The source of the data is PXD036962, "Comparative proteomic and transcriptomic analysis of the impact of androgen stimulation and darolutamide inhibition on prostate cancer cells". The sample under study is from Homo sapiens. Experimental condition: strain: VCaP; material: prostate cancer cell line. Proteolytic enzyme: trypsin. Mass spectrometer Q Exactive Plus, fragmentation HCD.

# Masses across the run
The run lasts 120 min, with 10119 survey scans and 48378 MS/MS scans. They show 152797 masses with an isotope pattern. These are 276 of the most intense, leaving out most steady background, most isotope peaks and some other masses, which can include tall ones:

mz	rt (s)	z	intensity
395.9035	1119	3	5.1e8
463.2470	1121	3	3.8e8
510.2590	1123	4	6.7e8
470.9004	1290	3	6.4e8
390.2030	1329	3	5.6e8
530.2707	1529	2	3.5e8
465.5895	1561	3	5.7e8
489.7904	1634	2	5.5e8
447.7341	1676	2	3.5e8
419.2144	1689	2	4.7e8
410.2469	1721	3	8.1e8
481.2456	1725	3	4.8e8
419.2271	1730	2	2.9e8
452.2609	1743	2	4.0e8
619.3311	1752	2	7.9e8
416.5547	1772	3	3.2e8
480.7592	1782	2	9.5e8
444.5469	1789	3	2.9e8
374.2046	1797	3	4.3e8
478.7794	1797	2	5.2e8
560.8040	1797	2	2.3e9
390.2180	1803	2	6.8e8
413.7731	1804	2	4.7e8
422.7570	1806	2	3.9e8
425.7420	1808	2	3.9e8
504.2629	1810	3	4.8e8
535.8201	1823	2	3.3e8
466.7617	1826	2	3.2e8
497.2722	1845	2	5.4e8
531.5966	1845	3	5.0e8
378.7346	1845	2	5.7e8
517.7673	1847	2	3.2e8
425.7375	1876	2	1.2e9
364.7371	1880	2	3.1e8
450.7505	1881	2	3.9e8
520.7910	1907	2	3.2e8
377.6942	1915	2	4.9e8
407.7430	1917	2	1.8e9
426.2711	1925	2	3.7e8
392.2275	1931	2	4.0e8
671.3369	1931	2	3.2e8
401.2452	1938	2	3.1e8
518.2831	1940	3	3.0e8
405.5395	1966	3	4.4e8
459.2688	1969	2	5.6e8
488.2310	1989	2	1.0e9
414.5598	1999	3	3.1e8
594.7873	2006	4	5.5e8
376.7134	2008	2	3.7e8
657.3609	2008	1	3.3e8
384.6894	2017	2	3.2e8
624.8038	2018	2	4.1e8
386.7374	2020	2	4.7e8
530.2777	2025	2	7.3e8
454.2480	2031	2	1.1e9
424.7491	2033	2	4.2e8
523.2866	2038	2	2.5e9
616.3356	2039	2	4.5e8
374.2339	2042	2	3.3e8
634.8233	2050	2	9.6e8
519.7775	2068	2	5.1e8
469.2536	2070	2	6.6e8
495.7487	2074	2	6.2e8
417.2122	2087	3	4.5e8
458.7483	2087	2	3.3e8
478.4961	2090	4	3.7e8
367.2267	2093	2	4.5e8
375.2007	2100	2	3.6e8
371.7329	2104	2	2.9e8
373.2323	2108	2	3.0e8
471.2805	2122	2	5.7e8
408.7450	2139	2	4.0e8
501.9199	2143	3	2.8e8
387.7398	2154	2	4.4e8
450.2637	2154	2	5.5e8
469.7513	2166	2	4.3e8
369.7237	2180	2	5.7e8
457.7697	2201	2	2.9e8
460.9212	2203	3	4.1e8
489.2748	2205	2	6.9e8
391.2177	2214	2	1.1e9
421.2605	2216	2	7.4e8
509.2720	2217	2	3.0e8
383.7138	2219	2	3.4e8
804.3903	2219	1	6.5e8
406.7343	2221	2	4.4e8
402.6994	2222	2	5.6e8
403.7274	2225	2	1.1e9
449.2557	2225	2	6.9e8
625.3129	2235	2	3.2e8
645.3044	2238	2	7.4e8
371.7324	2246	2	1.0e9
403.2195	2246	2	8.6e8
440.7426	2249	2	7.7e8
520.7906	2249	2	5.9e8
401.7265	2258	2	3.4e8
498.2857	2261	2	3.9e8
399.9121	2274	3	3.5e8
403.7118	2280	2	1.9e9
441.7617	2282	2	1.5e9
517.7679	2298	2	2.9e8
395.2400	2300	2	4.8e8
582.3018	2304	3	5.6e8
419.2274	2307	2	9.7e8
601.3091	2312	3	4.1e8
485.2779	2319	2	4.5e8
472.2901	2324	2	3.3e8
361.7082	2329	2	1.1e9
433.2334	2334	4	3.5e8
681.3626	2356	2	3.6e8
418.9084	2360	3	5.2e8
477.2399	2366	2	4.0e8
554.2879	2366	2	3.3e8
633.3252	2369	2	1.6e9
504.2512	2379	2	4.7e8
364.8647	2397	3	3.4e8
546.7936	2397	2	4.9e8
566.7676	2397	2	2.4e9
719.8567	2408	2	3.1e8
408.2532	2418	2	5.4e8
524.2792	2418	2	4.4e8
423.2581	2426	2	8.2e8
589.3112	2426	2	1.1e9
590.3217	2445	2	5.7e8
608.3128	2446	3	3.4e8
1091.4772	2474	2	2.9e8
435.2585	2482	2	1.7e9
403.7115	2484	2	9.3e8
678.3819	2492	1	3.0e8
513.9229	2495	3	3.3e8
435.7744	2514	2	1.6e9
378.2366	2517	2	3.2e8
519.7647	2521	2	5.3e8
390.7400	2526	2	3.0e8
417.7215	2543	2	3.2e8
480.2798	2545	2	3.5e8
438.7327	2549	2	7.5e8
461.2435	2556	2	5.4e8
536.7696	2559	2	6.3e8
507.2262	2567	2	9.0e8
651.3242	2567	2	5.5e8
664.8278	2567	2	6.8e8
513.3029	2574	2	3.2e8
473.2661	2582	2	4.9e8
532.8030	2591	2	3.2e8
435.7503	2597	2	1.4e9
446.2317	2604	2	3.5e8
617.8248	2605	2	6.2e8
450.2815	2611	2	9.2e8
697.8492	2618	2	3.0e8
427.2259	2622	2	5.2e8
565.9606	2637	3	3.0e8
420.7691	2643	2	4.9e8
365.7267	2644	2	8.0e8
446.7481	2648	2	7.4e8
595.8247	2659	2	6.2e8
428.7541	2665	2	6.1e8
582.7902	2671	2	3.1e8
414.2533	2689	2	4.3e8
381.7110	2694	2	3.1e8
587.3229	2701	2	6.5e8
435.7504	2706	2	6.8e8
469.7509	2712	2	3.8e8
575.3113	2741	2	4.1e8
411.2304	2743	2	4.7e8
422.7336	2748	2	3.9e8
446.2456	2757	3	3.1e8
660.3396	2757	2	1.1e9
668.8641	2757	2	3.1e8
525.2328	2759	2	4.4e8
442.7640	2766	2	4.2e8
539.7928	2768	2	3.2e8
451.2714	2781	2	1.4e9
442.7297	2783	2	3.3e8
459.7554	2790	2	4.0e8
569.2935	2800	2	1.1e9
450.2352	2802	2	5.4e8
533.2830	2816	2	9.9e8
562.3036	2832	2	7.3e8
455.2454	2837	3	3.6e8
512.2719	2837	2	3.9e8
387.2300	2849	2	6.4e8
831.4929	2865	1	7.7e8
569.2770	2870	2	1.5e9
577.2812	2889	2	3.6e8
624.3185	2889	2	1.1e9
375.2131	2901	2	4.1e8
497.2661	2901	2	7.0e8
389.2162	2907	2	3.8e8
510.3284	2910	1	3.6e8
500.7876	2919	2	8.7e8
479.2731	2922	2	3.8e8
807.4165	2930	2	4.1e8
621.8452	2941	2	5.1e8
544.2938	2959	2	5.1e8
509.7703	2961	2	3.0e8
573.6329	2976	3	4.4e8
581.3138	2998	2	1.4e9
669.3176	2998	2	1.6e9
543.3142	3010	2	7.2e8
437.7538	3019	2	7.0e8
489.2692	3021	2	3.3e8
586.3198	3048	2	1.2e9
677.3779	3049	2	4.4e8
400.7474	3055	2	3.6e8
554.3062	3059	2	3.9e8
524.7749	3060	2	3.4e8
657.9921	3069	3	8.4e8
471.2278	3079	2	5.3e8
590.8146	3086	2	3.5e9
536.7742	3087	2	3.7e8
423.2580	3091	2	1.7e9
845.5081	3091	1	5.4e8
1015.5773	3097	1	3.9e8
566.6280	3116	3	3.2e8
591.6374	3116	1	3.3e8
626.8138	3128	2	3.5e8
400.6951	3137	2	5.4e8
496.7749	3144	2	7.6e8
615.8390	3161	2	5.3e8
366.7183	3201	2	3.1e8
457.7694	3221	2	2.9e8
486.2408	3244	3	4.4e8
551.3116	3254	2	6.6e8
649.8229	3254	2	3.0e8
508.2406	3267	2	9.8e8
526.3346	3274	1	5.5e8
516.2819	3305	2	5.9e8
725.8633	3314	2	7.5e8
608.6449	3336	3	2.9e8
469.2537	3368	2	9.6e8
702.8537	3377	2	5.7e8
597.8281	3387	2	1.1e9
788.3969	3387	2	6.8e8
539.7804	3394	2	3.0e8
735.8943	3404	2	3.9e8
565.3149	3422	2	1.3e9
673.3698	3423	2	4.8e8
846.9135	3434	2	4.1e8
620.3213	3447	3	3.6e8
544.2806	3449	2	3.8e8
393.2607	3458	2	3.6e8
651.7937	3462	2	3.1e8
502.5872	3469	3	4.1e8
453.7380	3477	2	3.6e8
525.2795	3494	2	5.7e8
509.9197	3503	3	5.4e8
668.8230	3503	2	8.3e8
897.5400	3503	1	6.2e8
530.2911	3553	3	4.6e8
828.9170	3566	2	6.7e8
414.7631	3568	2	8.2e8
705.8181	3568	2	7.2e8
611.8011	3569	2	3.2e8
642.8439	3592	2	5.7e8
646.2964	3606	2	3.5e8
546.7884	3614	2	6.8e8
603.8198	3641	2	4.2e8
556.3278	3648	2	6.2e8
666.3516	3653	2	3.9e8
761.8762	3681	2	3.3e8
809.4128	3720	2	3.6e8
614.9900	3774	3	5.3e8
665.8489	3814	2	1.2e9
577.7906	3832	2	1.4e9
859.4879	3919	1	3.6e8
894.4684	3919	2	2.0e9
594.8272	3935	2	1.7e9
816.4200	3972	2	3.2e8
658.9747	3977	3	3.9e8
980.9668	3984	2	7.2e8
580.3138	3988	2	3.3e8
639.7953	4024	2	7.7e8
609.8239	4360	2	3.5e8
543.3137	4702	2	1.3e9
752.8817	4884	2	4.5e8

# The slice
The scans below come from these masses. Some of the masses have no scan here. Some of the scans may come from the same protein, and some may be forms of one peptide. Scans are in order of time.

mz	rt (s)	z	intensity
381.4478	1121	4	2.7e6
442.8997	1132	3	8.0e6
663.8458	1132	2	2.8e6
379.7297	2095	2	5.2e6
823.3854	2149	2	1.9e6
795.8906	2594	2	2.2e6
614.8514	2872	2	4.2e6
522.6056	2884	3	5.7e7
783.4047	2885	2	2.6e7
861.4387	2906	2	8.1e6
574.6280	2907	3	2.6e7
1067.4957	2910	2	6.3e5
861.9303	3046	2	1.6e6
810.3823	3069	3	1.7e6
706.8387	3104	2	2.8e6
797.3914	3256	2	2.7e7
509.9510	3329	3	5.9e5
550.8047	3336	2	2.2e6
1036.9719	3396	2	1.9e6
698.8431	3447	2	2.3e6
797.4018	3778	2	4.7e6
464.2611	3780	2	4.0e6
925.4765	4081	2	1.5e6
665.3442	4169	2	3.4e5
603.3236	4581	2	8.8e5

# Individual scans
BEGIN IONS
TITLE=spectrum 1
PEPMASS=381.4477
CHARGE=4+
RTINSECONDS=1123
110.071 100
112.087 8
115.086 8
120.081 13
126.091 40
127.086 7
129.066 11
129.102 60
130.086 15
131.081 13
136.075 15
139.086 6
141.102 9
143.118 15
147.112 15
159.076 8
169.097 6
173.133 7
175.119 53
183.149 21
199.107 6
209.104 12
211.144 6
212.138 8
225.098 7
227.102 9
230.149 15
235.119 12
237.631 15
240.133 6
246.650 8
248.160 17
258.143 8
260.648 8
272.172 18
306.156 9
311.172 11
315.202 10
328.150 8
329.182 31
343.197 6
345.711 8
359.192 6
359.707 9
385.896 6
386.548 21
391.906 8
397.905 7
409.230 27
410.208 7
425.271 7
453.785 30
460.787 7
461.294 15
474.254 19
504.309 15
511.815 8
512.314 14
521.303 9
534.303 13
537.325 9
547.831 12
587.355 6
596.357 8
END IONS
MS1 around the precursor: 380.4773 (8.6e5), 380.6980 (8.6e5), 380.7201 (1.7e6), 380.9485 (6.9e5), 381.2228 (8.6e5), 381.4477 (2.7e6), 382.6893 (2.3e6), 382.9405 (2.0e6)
Possible peptides:
1. PLTAHSPHAHPETK (almost certain, 99%)
Source protein: Cingulin-like protein 1 (CGNL1, Q0VF96)
Labelled peaks:
110.07	H immonium
129.10	y1-18
183.15	a2
474.25	y4
248.16	y2
230.15	y2-18
130.09	y1-17
237.63	y4^2
147.11	y1
306.16	y5^2
328.15	int. PET
260.65	b5^2
410.21	y7^2
211.14	b2
359.19	y3-18

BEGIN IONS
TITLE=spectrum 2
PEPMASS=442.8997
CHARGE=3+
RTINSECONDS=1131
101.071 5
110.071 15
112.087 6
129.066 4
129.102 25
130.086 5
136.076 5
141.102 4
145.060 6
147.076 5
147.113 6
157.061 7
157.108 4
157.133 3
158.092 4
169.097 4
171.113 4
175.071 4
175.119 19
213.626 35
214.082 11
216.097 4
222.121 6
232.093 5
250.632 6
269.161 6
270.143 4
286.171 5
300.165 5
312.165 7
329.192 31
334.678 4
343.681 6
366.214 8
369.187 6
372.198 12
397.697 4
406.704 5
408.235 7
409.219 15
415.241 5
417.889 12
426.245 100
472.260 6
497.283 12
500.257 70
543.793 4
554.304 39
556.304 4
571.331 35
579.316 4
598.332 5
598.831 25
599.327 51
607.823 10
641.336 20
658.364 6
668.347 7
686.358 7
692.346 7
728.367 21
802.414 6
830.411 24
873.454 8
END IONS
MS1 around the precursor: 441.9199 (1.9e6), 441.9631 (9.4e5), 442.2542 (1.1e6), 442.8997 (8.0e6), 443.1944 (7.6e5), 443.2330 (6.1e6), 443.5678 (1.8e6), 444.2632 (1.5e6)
Possible peptides:
1. RSQAGVSSGAPPGR (almost certain, 99%)
Source protein: Nuclear mitotic apparatus protein 1 (NUMA1, Q14980)
Labelled peaks:
426.25	y4
500.26	b5
599.33	b6
554.30	y6
571.33	a6
213.63	y4^2
329.19	y3
830.41	b9
728.37	y8
641.34	y7
175.12	y1
409.22	y4-17
497.28	y5
372.20	b3
214.08	int. SSG-18
686.36	b7
668.35	b7-18
312.17	y3-17
157.06	int. SS-18
408.24	y4-18
343.68	b7^2
222.12	b4^2
802.41	a9
145.06	int. SG
472.26	a5
658.36	a7
250.63	b5^2
112.09	R-17 immonium
300.17	b6^2
101.07	Q immonium
406.70	b9-18^2
232.09	int. SSG
147.08	int. SS-28
216.10	int. SQ
169.10	int. AP
141.10	int. AP-28
129.07	int. AG
175.07	int. SS
334.68	b7-18^2
158.09	y1-17
157.11	y1-18

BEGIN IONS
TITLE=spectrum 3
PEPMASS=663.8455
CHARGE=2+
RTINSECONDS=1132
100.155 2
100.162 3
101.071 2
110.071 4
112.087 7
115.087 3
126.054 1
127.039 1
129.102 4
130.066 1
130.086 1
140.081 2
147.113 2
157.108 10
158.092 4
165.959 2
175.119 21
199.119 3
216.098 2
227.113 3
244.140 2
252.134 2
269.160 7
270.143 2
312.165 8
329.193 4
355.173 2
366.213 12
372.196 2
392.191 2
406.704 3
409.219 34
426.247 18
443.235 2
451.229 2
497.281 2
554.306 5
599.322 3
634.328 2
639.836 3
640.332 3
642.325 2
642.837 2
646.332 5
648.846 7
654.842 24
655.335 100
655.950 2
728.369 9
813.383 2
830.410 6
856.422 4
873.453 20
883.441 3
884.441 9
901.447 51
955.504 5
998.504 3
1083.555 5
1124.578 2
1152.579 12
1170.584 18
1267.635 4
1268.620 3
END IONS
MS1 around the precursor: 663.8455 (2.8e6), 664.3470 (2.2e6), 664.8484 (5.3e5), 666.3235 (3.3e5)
Same neutral mass as scan 2, at another charge and at about the same time. Recurring here: that scan's b6, b9, y1, y3, y4, y5, y6 and y8.
Possible peptides:
1. RSQAGVSSGAPPGR (almost certain, 99%)
Source protein: Nuclear mitotic apparatus protein 1 (NUMA1, Q14980)
Labelled peaks:
655.34	prec-17^2
901.45	b10
409.22	y4-17
654.84	prec-18^2
175.12	y1
873.45	a10
1170.58	y13
426.25	y4
1152.58	b13
157.11	y1-18
728.37	y8
312.17	y3-17
112.09	R-17 immonium
830.41	b9
955.50	y11
554.31	y6
1083.56	y12
158.09	y1-17
329.19	y3
227.11	b2-17
599.32	b6
406.70	b9-18^2
998.50	b11
883.44	b10-18
497.28	y5
372.20	b3
1124.58	a13
244.14	b2
451.23	b10^2
216.10	int. SQ
252.13	int. PPG
443.24	b4
101.07	Q immonium
813.38	b9-17
355.17	b3-17

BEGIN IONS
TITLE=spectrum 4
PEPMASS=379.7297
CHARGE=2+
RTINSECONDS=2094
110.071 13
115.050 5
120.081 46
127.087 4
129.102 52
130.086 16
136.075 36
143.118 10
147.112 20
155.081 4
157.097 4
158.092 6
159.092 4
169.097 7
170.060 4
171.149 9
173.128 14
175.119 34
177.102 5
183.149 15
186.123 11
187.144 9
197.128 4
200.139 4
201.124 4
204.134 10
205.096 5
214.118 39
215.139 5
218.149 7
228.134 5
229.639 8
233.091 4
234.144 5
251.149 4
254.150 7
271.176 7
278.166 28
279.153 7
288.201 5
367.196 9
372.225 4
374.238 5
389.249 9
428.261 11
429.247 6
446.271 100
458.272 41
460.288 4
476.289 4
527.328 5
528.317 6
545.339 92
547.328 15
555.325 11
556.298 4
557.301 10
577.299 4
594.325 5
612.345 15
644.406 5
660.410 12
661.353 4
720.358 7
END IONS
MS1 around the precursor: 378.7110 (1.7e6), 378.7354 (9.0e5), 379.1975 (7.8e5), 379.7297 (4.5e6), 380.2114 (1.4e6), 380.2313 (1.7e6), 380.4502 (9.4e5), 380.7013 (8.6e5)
Possible peptides:
1. GGVVGTLR (almost certain, 99%)
Source protein: Protein HGH1 homolog (HGH1, Q9BTY7)
Labelled peaks:
446.27	y4
545.34	y5
214.12	b3
175.12	y1
186.12	a3
428.26	y4-18
389.25	y3
271.18	y2-17
158.09	y1-17
429.25	y4-17
528.32	y5-17
527.33	y5-18
644.41	y6
115.05	b2
288.20	y2
372.23	y3-17

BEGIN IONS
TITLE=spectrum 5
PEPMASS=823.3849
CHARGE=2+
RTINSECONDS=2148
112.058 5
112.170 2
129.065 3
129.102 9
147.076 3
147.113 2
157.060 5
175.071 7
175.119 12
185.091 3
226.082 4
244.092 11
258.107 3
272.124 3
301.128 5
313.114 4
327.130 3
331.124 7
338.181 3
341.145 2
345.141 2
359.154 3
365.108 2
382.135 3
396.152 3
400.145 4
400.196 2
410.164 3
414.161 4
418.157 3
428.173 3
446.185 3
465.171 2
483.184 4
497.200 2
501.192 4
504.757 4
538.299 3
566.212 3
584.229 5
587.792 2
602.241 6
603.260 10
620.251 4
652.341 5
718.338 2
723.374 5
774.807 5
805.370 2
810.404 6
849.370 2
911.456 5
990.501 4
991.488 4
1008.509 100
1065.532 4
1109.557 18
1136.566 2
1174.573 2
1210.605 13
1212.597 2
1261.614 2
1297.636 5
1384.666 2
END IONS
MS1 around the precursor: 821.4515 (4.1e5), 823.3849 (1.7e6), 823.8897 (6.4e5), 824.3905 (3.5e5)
Possible peptides:
1. SSSSSTTPTSANSLYR (almost certain, 99%)
Source protein: Cingulin-like protein 1 (CGNL1, Q0VF96)
Labelled peaks:
1008.51	y9
1109.56	y10
1210.61	y11
175.12	y1
244.09	b3-18
175.07	b2
331.12	b4-18
810.40	y7
1297.64	y12
652.34	y5
911.46	y8
157.06	b2-18
723.37	y6
504.76	y9^2
620.25	b7-18
990.50	y9-18
991.49	y9-17
418.16	b5-18
338.18	y2
538.30	y4
147.08	a2
1384.67	y13

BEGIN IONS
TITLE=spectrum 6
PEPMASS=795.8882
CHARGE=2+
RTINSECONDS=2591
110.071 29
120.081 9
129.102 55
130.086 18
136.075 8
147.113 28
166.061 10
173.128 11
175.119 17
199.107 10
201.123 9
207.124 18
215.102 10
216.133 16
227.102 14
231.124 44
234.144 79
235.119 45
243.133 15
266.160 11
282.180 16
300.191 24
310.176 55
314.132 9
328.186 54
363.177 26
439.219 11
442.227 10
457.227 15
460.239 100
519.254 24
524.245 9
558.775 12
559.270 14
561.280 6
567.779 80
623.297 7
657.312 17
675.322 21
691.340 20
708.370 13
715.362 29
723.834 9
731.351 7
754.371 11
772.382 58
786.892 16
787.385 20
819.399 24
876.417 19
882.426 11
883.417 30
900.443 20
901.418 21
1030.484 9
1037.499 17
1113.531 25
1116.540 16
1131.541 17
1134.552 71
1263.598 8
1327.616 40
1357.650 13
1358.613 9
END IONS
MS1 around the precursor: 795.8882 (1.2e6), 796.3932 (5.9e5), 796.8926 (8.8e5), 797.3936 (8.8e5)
Possible peptides:
1. [Formyl]-VSLEPHQGPGTPESK (more likely than not, 80%)
2. VS[Formyl]LEPHQGPGTPESK (less likely, 5%)
The fragments leave the site open.
Source protein: Nuclear mitotic apparatus protein 1 (NUMA1, Q14980)
Labelled peaks for the first candidate:
460.24	y4
567.78	y11^2
234.14	y2
1134.55	y11
772.38	y8
129.10	y1-18
310.18	b3-18
328.19	b3
235.12	int. PH
883.42	y9-17
715.36	y7
110.07	H immonium
147.11	y1
363.18	int. PHQ
1113.53	b11-18
300.19	a3
519.25	y10^2
819.40	b7
691.34	b6
900.44	y9
876.42	b8
130.09	y1-17
207.12	int. PH-28
1037.50	y10
1131.54	b11
786.89	prec-18^2
1116.54	y11-18
216.13	y2-18
457.23	b4
243.13	int. LE
227.10	int. EP
559.27	y11-17^2
558.78	y11-18^2
882.43	y9-18
439.22	b4-18
173.13	int. SL-28
754.37	y8-18
215.10	b2
199.11	int. TP
442.23	y4-18
314.13	int. PES
1030.48	b10
201.12	int. SL
1263.60	y12
623.30	y12-18^2

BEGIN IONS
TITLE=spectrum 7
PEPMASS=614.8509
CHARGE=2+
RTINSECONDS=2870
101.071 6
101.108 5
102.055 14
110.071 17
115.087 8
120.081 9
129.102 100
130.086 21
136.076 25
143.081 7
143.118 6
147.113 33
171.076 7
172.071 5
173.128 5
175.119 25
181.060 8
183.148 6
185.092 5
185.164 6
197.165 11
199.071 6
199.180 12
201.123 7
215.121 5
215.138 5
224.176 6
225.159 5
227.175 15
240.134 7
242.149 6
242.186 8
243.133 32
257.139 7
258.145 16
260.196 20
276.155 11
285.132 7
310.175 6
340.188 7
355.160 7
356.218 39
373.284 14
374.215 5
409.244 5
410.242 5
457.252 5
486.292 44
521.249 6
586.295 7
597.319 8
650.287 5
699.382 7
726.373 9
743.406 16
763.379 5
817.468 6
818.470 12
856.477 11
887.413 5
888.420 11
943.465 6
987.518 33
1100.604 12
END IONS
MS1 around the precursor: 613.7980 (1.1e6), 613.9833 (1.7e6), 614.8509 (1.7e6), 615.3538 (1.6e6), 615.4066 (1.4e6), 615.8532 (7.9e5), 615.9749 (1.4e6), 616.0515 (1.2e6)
Possible peptides:
1. KLMLQEPLEK (almost certain, 99%)
Source protein: Cytochrome c oxidase assembly protein COX19 (COX19, Q49B96)
Labelled peaks:
129.10	y1-18
486.29	y4
987.52	y8
147.11	y1
130.09	y1-17
258.15	y2-18
743.41	b6
102.06	E immonium
1100.60	y9
276.16	y2
856.48	y7
242.19	b2
597.32	y5-18
340.19	int. EPL
355.16	int. QEP
101.07	Q immonium
224.18	b2-18
225.16	b2-17
101.11	a1

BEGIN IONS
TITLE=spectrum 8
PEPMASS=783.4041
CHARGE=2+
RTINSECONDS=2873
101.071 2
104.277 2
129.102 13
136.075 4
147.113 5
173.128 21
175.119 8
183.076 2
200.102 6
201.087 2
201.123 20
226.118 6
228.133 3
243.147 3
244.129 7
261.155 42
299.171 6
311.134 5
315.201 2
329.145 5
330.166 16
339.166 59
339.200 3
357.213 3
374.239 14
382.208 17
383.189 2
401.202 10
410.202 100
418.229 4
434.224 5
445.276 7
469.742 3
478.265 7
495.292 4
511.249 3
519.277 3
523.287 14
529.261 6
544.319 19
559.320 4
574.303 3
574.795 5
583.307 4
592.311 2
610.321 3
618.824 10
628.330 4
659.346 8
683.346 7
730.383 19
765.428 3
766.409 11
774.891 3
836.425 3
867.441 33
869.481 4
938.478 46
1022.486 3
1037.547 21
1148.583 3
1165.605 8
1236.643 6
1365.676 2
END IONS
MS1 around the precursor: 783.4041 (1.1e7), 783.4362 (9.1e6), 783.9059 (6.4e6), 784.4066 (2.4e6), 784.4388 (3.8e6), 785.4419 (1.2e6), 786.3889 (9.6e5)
Possible peptides:
1. SLEAQVAHADQQLR (almost certain, 99%)
Source protein: Nuclear mitotic apparatus protein 1 (NUMA1, Q14980)
Labelled peaks:
410.20	b8-17^2
938.48	y8
867.44	y7
1037.55	y9
173.13	a2
201.12	b2
730.38	y6
544.32	y4
330.17	b3
401.20	b4
618.82	y11^2
1165.61	y10
175.12	y1
659.35	y5
683.35	y12^2
200.10	int. AQ
299.17	int. AQV
1236.64	y11
529.26	b5
434.22	y7^2
574.80	y10-17^2
329.15	int. EAQ
311.13	int. EAQ-18
628.33	b6
583.31	y10^2
511.25	b5-18
519.28	y9^2
469.74	y8^2
774.89	prec-17^2
836.43	b8
610.32	b6-18
1148.58	y10-17
228.13	int. QV
1022.49	b10
574.30	y10-18^2
183.08	int. EA-18
1365.68	y12
383.19	b4-18
201.09	int. EA
101.07	Q immonium

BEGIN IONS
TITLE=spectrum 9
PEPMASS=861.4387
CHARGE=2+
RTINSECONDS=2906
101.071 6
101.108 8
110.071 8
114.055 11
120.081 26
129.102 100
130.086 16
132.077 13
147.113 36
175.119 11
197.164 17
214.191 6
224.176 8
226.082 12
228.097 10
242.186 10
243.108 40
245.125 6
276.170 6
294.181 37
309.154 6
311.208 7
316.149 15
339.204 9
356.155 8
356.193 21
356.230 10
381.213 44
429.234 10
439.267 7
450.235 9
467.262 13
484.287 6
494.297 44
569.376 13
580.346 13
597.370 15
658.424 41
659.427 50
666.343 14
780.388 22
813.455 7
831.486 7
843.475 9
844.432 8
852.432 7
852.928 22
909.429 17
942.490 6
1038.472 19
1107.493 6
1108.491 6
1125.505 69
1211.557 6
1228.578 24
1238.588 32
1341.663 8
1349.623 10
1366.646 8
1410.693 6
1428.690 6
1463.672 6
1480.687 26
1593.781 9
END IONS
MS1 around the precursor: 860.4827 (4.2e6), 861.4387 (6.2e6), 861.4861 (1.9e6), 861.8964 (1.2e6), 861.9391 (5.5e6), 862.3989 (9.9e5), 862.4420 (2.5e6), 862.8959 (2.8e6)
Possible peptides:
1. KINQLSEENGDLSFK (almost certain, 99%)
Source protein: Nuclear mitotic apparatus protein 1 (NUMA1, Q14980)
Labelled peaks:
129.10	y1-18
1125.51	y10
381.21	y3
494.30	y4
243.11	int. NQ
294.18	y2
147.11	y1
1238.59	y11
120.08	F immonium
1480.69	y13
1228.58	b11
780.39	y7
852.93	prec-17^2
356.19	int. INQ
1038.47	y9
909.43	y8
130.09	y1-17
316.15	int. DLS
597.37	b5
666.34	y6
467.26	b4-17
580.35	b5-17
569.38	a5
1349.62	y12-17
356.23	b3
242.19	b2
339.20	b3-17
1593.78	y14
224.18	b2-18
1366.65	y12
101.11	a1
1341.66	b12
852.43	prec-18^2
1428.69	b13
276.17	y2-18
1211.56	b11-17
101.07	Q immonium
484.29	b4
1410.69	b13-18
1463.67	y13-17
942.49	b8
1108.49	y10-18 M+1
214.19	a2
1107.49	y10-18

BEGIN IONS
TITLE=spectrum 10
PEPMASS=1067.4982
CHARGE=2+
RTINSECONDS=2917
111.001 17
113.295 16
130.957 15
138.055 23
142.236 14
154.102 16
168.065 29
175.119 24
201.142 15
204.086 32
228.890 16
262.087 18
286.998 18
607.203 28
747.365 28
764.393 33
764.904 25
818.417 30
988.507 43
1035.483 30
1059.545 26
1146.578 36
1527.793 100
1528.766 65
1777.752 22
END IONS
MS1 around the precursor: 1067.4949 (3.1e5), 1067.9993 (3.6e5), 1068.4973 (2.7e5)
Possible peptides:
1. SEENM[Oxidation]PGGGLSAGLASANSNVR (highly likely, 90%)
Source protein: Ral GTPase-activating protein subunit alpha-1 (RALGAPA1, Q6GYQ0)
Labelled peaks:
1527.79	y17
988.51	y10
1146.58	y12
764.39	y17^2
818.42	y8
747.37	y7
607.20	b5
1059.55	y11
175.12	y1
262.09	int. NM[Oxidation]

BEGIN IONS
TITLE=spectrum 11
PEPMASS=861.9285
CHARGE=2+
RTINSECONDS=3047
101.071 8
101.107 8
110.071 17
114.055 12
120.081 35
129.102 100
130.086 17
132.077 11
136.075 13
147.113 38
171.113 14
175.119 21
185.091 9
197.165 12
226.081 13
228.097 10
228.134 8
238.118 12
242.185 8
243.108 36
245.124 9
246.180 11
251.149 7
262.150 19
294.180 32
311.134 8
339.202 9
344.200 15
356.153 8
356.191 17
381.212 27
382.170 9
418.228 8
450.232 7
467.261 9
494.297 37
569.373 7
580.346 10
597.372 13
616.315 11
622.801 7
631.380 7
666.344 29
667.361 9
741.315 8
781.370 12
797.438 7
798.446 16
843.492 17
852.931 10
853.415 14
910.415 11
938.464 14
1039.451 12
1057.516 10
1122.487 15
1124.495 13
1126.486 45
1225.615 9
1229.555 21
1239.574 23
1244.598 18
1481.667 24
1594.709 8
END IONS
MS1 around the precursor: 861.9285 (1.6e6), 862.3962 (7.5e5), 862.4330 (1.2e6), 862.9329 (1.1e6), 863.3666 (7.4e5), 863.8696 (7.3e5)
Compared with scan 9, this peptide measures about 0.98 Da heavier. Shared peaks include scan 9's b2, b5, y1, y2, y3, y4 and y6. Moved by the same mass: scan 9's b11 to 1229.56, y7 to 781.37, y8 to 910.42, y9 to 1039.45, y10 to 1126.49.
Possible peptides:
1. KINQLSEEN[Deamidated]GDLSFK (almost certain, 99%)
Source protein: Nuclear mitotic apparatus protein 1 (NUMA1, Q14980)
Labelled peaks:
129.10	y1-18
1126.49	y10
147.11	y1
494.30	y4
243.11	int. NQ
120.08	F immonium
294.18	y2
666.34	y6
381.21	y3
1481.67	y13
1239.57	y11
1229.56	b11
130.09	y1-17
356.19	int. INQ
853.42	prec-17^2
597.37	b5
781.37	y7
1039.45	y9
910.42	y8
1057.52	b9
580.35	b5-17
852.93	prec-18^2
467.26	b4-17
339.20	b3-17
242.19	b2
101.07	Q immonium
228.13	int. IN
101.11	a1
569.37	a5

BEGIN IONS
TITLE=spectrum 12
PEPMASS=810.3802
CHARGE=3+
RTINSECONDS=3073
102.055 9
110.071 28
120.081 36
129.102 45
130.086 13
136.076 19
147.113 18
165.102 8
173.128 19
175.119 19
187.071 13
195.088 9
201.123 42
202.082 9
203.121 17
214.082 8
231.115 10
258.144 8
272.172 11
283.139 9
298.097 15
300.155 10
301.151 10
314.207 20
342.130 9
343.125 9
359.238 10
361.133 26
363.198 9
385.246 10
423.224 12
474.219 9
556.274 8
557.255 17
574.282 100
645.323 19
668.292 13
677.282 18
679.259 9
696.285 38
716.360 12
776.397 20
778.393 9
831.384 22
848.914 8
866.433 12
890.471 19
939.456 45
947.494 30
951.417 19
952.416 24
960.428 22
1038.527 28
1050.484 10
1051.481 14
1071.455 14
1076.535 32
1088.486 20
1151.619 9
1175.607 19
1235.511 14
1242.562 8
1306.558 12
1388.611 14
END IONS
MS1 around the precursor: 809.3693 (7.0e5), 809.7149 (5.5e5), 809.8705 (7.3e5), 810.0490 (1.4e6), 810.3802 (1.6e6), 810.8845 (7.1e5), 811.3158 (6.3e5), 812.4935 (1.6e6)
Possible peptides: not identified

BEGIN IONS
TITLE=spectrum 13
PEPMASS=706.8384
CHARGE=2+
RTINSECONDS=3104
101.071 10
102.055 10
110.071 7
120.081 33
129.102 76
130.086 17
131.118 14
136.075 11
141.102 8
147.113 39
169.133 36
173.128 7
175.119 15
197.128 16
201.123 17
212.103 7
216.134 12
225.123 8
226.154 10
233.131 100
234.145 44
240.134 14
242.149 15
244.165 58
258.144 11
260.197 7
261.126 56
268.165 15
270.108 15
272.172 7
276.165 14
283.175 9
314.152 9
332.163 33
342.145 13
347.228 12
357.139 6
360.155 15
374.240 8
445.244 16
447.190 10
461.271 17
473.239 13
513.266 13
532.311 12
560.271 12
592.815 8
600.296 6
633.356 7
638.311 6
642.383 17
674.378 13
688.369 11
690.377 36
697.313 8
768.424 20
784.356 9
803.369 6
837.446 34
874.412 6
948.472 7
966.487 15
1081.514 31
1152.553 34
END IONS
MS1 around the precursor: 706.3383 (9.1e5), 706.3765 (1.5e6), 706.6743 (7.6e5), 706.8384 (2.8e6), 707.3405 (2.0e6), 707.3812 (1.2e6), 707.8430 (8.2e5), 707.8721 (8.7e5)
Possible peptides:
1. M[Oxidation]LADEFGTASNIK (almost certain, 99%)
Source protein: Eukaryotic peptide chain release factor subunit 1 (ETF1, P62495)
Labelled peaks:
233.13	a2
129.10	y1-18
261.13	b2
147.11	y1
690.38	y7
837.45	y8
1152.55	y11
120.08	F immonium
332.16	b3
1081.51	y10
461.27	y4
130.09	y1-17
197.13	b2-64
966.49	y9
268.17	b3-64
532.31	y5
102.06	E immonium
447.19	b4
314.15	b3-18
374.24	y3
633.36	y6
948.47	y9-18
260.20	y2

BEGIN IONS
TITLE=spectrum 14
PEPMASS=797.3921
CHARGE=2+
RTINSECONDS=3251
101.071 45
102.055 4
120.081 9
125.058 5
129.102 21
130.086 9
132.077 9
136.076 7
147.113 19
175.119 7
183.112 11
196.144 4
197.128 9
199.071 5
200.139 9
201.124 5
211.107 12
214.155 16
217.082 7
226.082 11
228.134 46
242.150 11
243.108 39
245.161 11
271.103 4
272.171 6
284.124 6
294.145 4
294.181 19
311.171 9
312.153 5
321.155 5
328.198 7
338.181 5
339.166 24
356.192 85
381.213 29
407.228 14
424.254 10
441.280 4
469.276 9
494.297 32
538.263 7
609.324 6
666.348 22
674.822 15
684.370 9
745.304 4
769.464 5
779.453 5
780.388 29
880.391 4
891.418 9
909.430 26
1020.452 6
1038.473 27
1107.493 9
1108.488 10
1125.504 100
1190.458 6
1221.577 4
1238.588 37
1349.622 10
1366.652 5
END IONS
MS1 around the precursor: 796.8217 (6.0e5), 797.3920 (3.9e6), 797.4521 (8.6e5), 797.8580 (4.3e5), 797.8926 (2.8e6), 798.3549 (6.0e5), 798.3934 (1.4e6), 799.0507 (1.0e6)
Compared with scan 9, the neutral mass is about 128.09 Da lighter. The peaks in common include scan 9's y4, y6, y7, y8, y9, y10, y11 and y12. Moved by the same mass: that scan's b3 to 228.13 (b2 here), b4 to 356.19 (b3 here), b5 to 469.28 (b4 here).
Possible peptides:
1. INQLSEENGDLSFK (almost certain, 99%)
Source protein: Nuclear mitotic apparatus protein 1 (NUMA1, Q14980)
Labelled peaks:
1125.50	y10
356.19	b3
228.13	b2
101.07	Q immonium
243.11	int. NQ
1238.59	y11
494.30	y4
780.39	y7
381.21	y3
1038.47	y9
909.43	y8
339.17	b3-17
666.35	y6
129.10	y1-18
147.11	y1
294.18	y2
214.16	int. QL-28
674.82	y12-18^2
211.11	b2-17
183.11	int. LS-18
242.15	int. QL
1349.62	y12-17
1108.49	y10-18 M+1
891.42	y8-18
130.09	y1-17
120.08	F immonium
1107.49	y10-18
200.14	a2
469.28	b4
328.20	a3
217.08	int. SE
609.32	y5
201.12	int. LS
1366.65	y12
338.18	b3-18
199.07	int. SE-18
441.28	a4
102.06	E immonium

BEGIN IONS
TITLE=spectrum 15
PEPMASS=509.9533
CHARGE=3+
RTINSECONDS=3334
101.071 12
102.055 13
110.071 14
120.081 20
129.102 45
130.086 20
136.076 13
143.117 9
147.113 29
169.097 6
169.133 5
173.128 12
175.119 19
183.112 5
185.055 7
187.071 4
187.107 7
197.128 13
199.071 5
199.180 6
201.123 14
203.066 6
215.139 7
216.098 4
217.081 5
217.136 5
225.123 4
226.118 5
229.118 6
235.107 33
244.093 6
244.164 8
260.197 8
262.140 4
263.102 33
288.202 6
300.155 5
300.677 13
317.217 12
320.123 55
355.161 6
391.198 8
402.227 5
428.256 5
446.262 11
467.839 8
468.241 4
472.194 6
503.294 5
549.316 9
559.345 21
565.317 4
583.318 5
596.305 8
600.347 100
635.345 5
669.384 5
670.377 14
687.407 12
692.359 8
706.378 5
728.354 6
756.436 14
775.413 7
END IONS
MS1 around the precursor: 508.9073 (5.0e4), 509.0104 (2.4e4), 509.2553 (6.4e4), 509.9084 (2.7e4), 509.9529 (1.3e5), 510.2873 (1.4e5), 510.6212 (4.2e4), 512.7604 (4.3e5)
Possible peptides:
1. NEKLDQLQLEGLK (almost certain, 99%)
Source protein: Calcium-independent phospholipase A2-gamma (PNPLA8, Q9NP80)
Labelled peaks:
129.10	y1-18
147.11	y1
559.35	y5
130.09	y1-17
670.38	y6-17
102.06	E immonium
101.07	Q immonium
317.22	y3
687.41	y6
446.26	y4
260.20	y2
355.16	b3-17
728.35	b6
244.09	b2
428.26	y4-18
669.38	y6-18
300.16	int. LEG
216.10	a2
468.24	b4-17

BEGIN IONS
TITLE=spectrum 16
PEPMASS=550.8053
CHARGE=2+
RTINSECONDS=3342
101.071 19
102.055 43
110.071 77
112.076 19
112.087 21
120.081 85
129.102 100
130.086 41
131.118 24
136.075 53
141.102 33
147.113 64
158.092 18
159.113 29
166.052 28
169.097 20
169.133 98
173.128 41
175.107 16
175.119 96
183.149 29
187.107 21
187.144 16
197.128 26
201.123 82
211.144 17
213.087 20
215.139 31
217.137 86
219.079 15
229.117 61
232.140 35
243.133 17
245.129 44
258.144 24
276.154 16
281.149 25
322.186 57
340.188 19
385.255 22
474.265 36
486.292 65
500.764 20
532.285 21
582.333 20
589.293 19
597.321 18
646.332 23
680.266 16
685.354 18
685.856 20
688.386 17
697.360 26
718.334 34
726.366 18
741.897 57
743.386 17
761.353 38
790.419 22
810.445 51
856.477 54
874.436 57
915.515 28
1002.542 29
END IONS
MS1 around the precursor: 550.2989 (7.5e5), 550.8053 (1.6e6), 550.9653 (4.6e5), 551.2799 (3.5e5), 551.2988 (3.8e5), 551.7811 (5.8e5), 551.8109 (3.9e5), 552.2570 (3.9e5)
Compared with scan 7, the neutral mass is about 128.09 Da lighter. Recurring here: that scan's y1, y2, y4 and y7.
Possible peptides:
1. LMLQEPLEK (almost certain, 99%)
Source protein: Cytochrome c oxidase assembly protein COX19 (COX19, Q49B96)
Labelled peaks:
129.10	y1-18
217.14	a2
486.29	y4
147.11	y1
856.48	y7
245.13	b2
102.06	E immonium
130.09	y1-17
258.14	y2-18
101.07	Q immonium
597.32	y5-18
726.37	y6-17
743.39	y6
276.15	y2

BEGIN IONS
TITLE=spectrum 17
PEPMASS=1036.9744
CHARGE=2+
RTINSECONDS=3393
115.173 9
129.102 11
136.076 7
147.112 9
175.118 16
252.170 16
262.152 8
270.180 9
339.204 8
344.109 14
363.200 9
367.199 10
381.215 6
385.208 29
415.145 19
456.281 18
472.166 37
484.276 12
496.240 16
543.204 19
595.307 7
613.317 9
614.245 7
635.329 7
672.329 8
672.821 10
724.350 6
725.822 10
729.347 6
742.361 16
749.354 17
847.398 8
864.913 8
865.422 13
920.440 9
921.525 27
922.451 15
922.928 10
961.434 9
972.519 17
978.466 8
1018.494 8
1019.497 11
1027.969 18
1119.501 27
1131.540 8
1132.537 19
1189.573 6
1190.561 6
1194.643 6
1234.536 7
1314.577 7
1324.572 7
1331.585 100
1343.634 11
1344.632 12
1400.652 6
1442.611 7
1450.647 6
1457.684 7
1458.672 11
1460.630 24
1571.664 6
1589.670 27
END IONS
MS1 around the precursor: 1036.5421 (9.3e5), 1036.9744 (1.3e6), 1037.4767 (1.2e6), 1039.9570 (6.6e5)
Possible peptides:
1. [Formyl]-KLDVEEPDSANSSFYSTR (about even, 45%)
2. K[Formyl]LDVEEPDSANSSFYSTR (about even, 40%)
The fragments leave the site open.
Source protein: Nuclear mitotic apparatus protein 1 (NUMA1, Q14980)
Labelled peaks for the first candidate:
1331.59	y12
385.21	b3
1119.50	y10
1589.67	y14
1460.63	y13
1027.97	prec-18^2
456.28	a4
252.17	b2-18
742.36	b6
175.12	y1
484.28	b4
129.10	a1
367.20	b3-18
961.43	y8
270.18	b2
363.20	y3
613.32	b5
847.40	y7
1442.61	y13-18
136.08	Y immonium
595.31	b5-18
1234.54	y11
1571.66	y14-18
724.35	b6-18

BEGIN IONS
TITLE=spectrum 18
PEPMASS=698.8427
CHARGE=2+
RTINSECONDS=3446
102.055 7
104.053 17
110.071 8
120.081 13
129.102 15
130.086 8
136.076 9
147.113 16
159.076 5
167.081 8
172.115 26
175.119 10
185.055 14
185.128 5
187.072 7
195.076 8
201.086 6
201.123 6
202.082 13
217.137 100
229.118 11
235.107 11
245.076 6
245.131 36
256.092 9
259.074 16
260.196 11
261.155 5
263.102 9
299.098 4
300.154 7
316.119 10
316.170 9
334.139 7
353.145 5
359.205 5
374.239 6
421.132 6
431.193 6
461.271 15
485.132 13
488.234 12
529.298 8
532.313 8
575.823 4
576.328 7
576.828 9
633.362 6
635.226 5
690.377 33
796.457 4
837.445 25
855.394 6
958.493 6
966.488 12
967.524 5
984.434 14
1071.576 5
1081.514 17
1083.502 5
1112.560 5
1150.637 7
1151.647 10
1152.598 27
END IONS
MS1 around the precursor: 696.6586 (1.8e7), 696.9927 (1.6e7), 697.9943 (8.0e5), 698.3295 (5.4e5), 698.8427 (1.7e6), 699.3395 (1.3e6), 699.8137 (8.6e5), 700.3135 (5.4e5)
Against scan 13, the neutral mass is about 15.99 Da lighter. Shared peaks include scan 13's y3, y4, y5, y6, y7, y8, y9 and y10. Shifted by that mass: that scan's b2 to 245.13, b3 to 316.17, b4 to 431.19.
Possible peptides:
1. MLADEFGTASNIK (almost certain, 99%)
Source protein: Eukaryotic peptide chain release factor subunit 1 (ETF1, P62495)
Labelled peaks:
217.14	a2
245.13	b2
690.38	y7
837.45	y8
104.05	M immonium
1081.51	y10
147.11	y1
129.10	y1-18
461.27	y4
202.08	int. SN
120.08	F immonium
966.49	y9
260.20	y2
316.17	b3
532.31	y5
130.09	y1-17
187.07	int. AD
102.06	E immonium
334.14	int. EFG
300.15	int. LAD
633.36	y6
245.08	int. DE
431.19	b4
374.24	y3
185.13	int. LA
159.08	int. GT

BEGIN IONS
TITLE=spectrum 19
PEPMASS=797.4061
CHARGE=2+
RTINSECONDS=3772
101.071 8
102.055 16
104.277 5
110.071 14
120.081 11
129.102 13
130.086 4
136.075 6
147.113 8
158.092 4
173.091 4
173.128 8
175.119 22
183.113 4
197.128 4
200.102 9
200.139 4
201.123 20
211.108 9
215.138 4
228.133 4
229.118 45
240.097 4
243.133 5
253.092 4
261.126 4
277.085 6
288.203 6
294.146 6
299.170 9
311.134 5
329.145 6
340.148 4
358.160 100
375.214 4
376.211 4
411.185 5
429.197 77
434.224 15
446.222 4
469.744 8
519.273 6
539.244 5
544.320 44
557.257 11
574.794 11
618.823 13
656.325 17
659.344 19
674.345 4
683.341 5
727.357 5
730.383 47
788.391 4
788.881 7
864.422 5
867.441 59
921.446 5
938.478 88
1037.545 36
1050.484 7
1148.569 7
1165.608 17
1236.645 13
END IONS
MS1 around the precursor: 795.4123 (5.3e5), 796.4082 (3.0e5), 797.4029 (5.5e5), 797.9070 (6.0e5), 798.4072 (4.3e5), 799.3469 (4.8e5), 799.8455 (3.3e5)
Against scan 8, the neutral mass is about 28.00 Da heavier. Shared peaks include that scan's y8, y8^2, y9, y9^2, y10, y11, y11^2 and y12^2. Moved by the same mass: scan 8's b3 to 358.16, b4 to 429.20, b5 to 557.26, b6 to 656.33, b8 to 864.42.
Possible peptides:
1. [Formyl]-SLEAQVAHADQQLR (more likely than not, 80%)
Source protein: Nuclear mitotic apparatus protein 1 (NUMA1, Q14980), if the peptide is right
Labelled peaks:
358.16	b3
938.48	y8
429.20	b4
867.44	y7
730.38	y6
229.12	b2
544.32	y4
1037.55	y9
175.12	y1
201.12	a2
659.34	y5
1165.61	y10
656.33	b6
102.06	E immonium
434.22	y7^2
110.07	H immonium
1236.65	y11
618.82	y11^2
574.79	y10-17^2
557.26	b5
211.11	b2-18
200.10	int. AQ
299.17	int. AQV
469.74	y8^2
101.07	Q immonium
788.88	prec-17^2
1050.48	b10
1148.57	y10-17
288.20	y2
329.15	int. EAQ
519.27	y9^2
727.36	b7
243.13	int. LE
864.42	b8
921.45	y8-17
411.19	b4-18
539.24	b5-18
683.34	y12^2
311.13	int. EAQ-18
228.13	int. QV
788.39	prec-18^2
215.14	int. LE-28
158.09	y1-17
200.14	int. QV-28
340.15	b3-18
674.35	y12-18^2

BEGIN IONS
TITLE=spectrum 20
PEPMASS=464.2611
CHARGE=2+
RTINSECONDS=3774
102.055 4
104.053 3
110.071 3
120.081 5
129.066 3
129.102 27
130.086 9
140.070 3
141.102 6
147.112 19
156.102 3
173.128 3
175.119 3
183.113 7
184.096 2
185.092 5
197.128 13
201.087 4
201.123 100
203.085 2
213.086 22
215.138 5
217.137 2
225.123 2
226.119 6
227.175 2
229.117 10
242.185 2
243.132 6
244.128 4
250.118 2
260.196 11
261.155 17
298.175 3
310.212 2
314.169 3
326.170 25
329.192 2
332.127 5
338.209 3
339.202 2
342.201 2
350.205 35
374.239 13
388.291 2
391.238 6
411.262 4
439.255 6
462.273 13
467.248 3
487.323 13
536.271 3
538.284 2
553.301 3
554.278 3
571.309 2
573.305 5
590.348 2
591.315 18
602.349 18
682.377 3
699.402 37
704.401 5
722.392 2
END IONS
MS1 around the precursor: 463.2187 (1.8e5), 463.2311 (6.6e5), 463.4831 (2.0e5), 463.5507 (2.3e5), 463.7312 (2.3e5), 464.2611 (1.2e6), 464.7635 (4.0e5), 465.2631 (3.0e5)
Possible peptides:
1. DLPDILNK (almost certain, 99%)
Source protein: Ral GTPase-activating protein subunit alpha-1 (RALGAPA1, Q6GYQ0)
Labelled peaks:
201.12	a2
699.40	y6
350.21	y6^2
129.10	y1-18
326.17	b3
213.09	int. PD
147.11	y1
602.35	y5
261.16	y2
487.32	y4
374.24	y3
229.12	b2
130.09	y1-17
439.26	int. LPDI
185.09	int. PD-28
244.13	y2-17
554.28	b5
298.18	a3
553.30	int. PDILN
536.27	b5-18
682.38	y6-17
227.18	int. IL
342.20	int. DIL

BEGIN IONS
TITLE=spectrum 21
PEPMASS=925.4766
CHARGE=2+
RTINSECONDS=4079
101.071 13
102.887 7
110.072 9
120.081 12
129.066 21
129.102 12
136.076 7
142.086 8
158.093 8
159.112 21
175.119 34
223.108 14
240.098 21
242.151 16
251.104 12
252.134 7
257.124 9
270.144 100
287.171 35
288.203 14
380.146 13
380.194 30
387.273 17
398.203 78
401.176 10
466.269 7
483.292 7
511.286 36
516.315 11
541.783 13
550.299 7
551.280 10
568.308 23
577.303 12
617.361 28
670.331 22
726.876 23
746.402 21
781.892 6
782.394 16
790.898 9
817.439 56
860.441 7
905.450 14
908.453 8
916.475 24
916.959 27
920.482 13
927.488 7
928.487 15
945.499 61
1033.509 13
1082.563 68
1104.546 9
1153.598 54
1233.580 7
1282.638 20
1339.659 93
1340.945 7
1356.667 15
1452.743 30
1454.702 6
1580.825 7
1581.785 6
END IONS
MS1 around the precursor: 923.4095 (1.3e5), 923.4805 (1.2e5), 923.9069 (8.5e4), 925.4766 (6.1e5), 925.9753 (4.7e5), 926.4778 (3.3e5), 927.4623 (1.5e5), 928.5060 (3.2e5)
Possible peptides:
1. [Formyl]-LQQLGEAHQAETEVLR (more likely than not, 80%)
Source protein: Nuclear mitotic apparatus protein 1 (NUMA1, Q14980), if the peptide is right
Labelled peaks:
270.14	b2
1339.66	y12
398.20	b3
1082.56	y9
945.50	y8
817.44	y7
1153.60	y10
511.29	b4
175.12	y1
380.19	b3-18
1452.74	y13
617.36	y5
916.96	prec-17^2
916.48	prec-18^2
568.31	b5
726.88	y13^2
670.33	y12^2
746.40	y6
1282.64	y11
387.27	y3
782.39	y14-17^2
242.15	a2
905.45	b8
288.20	y2
541.78	y9^2
101.07	Q immonium
1033.51	b9
577.30	y10^2
516.32	y4
551.28	b5-17
257.12	int. QQ
790.90	y14^2
1104.55	b10
110.07	H immonium
142.09	b1
158.09	y1-17
252.13	b2-18
1233.58	b11
927.49	y8-18
550.30	b5-18
483.29	a4
781.89	y14-18^2

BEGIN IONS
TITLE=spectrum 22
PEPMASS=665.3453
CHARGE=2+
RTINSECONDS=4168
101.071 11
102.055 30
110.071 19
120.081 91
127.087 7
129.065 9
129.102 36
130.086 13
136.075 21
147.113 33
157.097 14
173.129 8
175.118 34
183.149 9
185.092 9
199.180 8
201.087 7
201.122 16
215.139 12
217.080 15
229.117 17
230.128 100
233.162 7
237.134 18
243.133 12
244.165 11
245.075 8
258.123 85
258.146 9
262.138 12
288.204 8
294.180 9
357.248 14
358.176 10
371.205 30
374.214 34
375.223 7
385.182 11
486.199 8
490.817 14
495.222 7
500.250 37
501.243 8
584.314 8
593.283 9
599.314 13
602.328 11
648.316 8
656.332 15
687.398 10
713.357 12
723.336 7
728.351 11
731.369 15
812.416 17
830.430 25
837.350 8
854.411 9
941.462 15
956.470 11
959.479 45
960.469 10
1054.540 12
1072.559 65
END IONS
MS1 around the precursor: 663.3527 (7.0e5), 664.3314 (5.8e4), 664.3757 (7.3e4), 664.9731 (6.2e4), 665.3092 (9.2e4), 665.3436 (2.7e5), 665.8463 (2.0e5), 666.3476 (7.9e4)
Possible peptides: unknown

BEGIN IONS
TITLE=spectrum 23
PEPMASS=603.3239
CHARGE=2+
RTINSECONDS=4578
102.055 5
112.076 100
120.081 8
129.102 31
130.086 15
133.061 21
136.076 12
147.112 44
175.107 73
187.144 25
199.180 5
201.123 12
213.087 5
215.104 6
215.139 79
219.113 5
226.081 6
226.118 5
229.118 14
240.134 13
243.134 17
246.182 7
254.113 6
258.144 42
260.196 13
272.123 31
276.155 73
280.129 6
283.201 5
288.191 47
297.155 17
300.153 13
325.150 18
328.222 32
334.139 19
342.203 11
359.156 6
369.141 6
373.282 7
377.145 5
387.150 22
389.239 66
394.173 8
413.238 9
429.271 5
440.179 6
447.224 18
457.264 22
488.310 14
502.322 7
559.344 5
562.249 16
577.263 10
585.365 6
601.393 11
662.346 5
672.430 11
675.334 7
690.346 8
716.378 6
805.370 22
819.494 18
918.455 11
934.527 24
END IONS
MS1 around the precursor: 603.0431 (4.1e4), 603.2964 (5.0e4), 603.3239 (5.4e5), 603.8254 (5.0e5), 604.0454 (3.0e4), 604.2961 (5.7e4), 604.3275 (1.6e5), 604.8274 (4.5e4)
Possible peptides: unknown

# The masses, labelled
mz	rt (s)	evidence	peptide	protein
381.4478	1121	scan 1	PLTAHSPHAHPETK	CGNL1
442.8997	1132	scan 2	RSQAGVSSGAPPGR	NUMA1
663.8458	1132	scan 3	RSQAGVSSGAPPGR	NUMA1
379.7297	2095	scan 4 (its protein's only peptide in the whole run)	GGVVGTLR	HGH1 (rests on one peptide)
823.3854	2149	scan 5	SSSSSTTPTSANSLYR	CGNL1
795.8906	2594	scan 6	[Formyl]-VSLEPHQGPGTPESK (site uncertain)	NUMA1
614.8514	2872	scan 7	KLMLQEPLEK	COX19
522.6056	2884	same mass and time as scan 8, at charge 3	SLEAQVAHADQQLR	NUMA1
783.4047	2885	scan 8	SLEAQVAHADQQLR	NUMA1
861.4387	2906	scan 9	KINQLSEENGDLSFK	NUMA1
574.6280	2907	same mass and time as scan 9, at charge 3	KINQLSEENGDLSFK	NUMA1
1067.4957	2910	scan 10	SEENM[Oxidation]PGGGLSAGLASANSNVR	RALGAPA1
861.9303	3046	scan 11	KINQLSEEN[Deamidated]GDLSFK	NUMA1
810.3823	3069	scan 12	unlabelled	-
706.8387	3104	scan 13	M[Oxidation]LADEFGTASNIK	ETF1
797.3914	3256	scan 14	INQLSEENGDLSFK	NUMA1
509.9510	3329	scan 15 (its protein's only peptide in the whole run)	NEKLDQLQLEGLK	PNPLA8 (rests on one peptide)
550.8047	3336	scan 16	LMLQEPLEK	COX19
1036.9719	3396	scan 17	[Formyl]-KLDVEEPDSANSSFYSTR (site uncertain)	NUMA1
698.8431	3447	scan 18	MLADEFGTASNIK	ETF1
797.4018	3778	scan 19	[Formyl]-SLEAQVAHADQQLR (uncertain)	NUMA1, if the peptide is right
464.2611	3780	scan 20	DLPDILNK	RALGAPA1
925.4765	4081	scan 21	[Formyl]-LQQLGEAHQAETEVLR (uncertain)	NUMA1, if the peptide is right
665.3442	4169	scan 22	unlabelled	-
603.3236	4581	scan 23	unlabelled	-

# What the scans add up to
- Scans 1 and 5: 2 peptides of Cingulin-like protein 1 (CGNL1, Q0VF96). These scans cover residues 256-269 and 296-311 of its 1302 residues.
- Scans 2, 3, 6, 8, 9, 11, 14 and 17: 6 peptides of Nuclear mitotic apparatus protein 1 (NUMA1, Q14980). These scans cover residues 312-326, 1682-1695, 1822-1839, 1886-1899 and 1990-2004 of its 2115 residues. Scans 19 and 21 may belong here too.
- Scans 7 and 16: 2 peptides of Cytochrome c oxidase assembly protein COX19 (COX19, Q49B96). These scans cover residues 66-75 of its 90 residues.
- Scans 10 and 20: 2 peptides of Ral GTPase-activating protein subunit alpha-1 (RALGAPA1, Q6GYQ0). These scans cover residues 870-877 and 1575-1596 of its 2036 residues.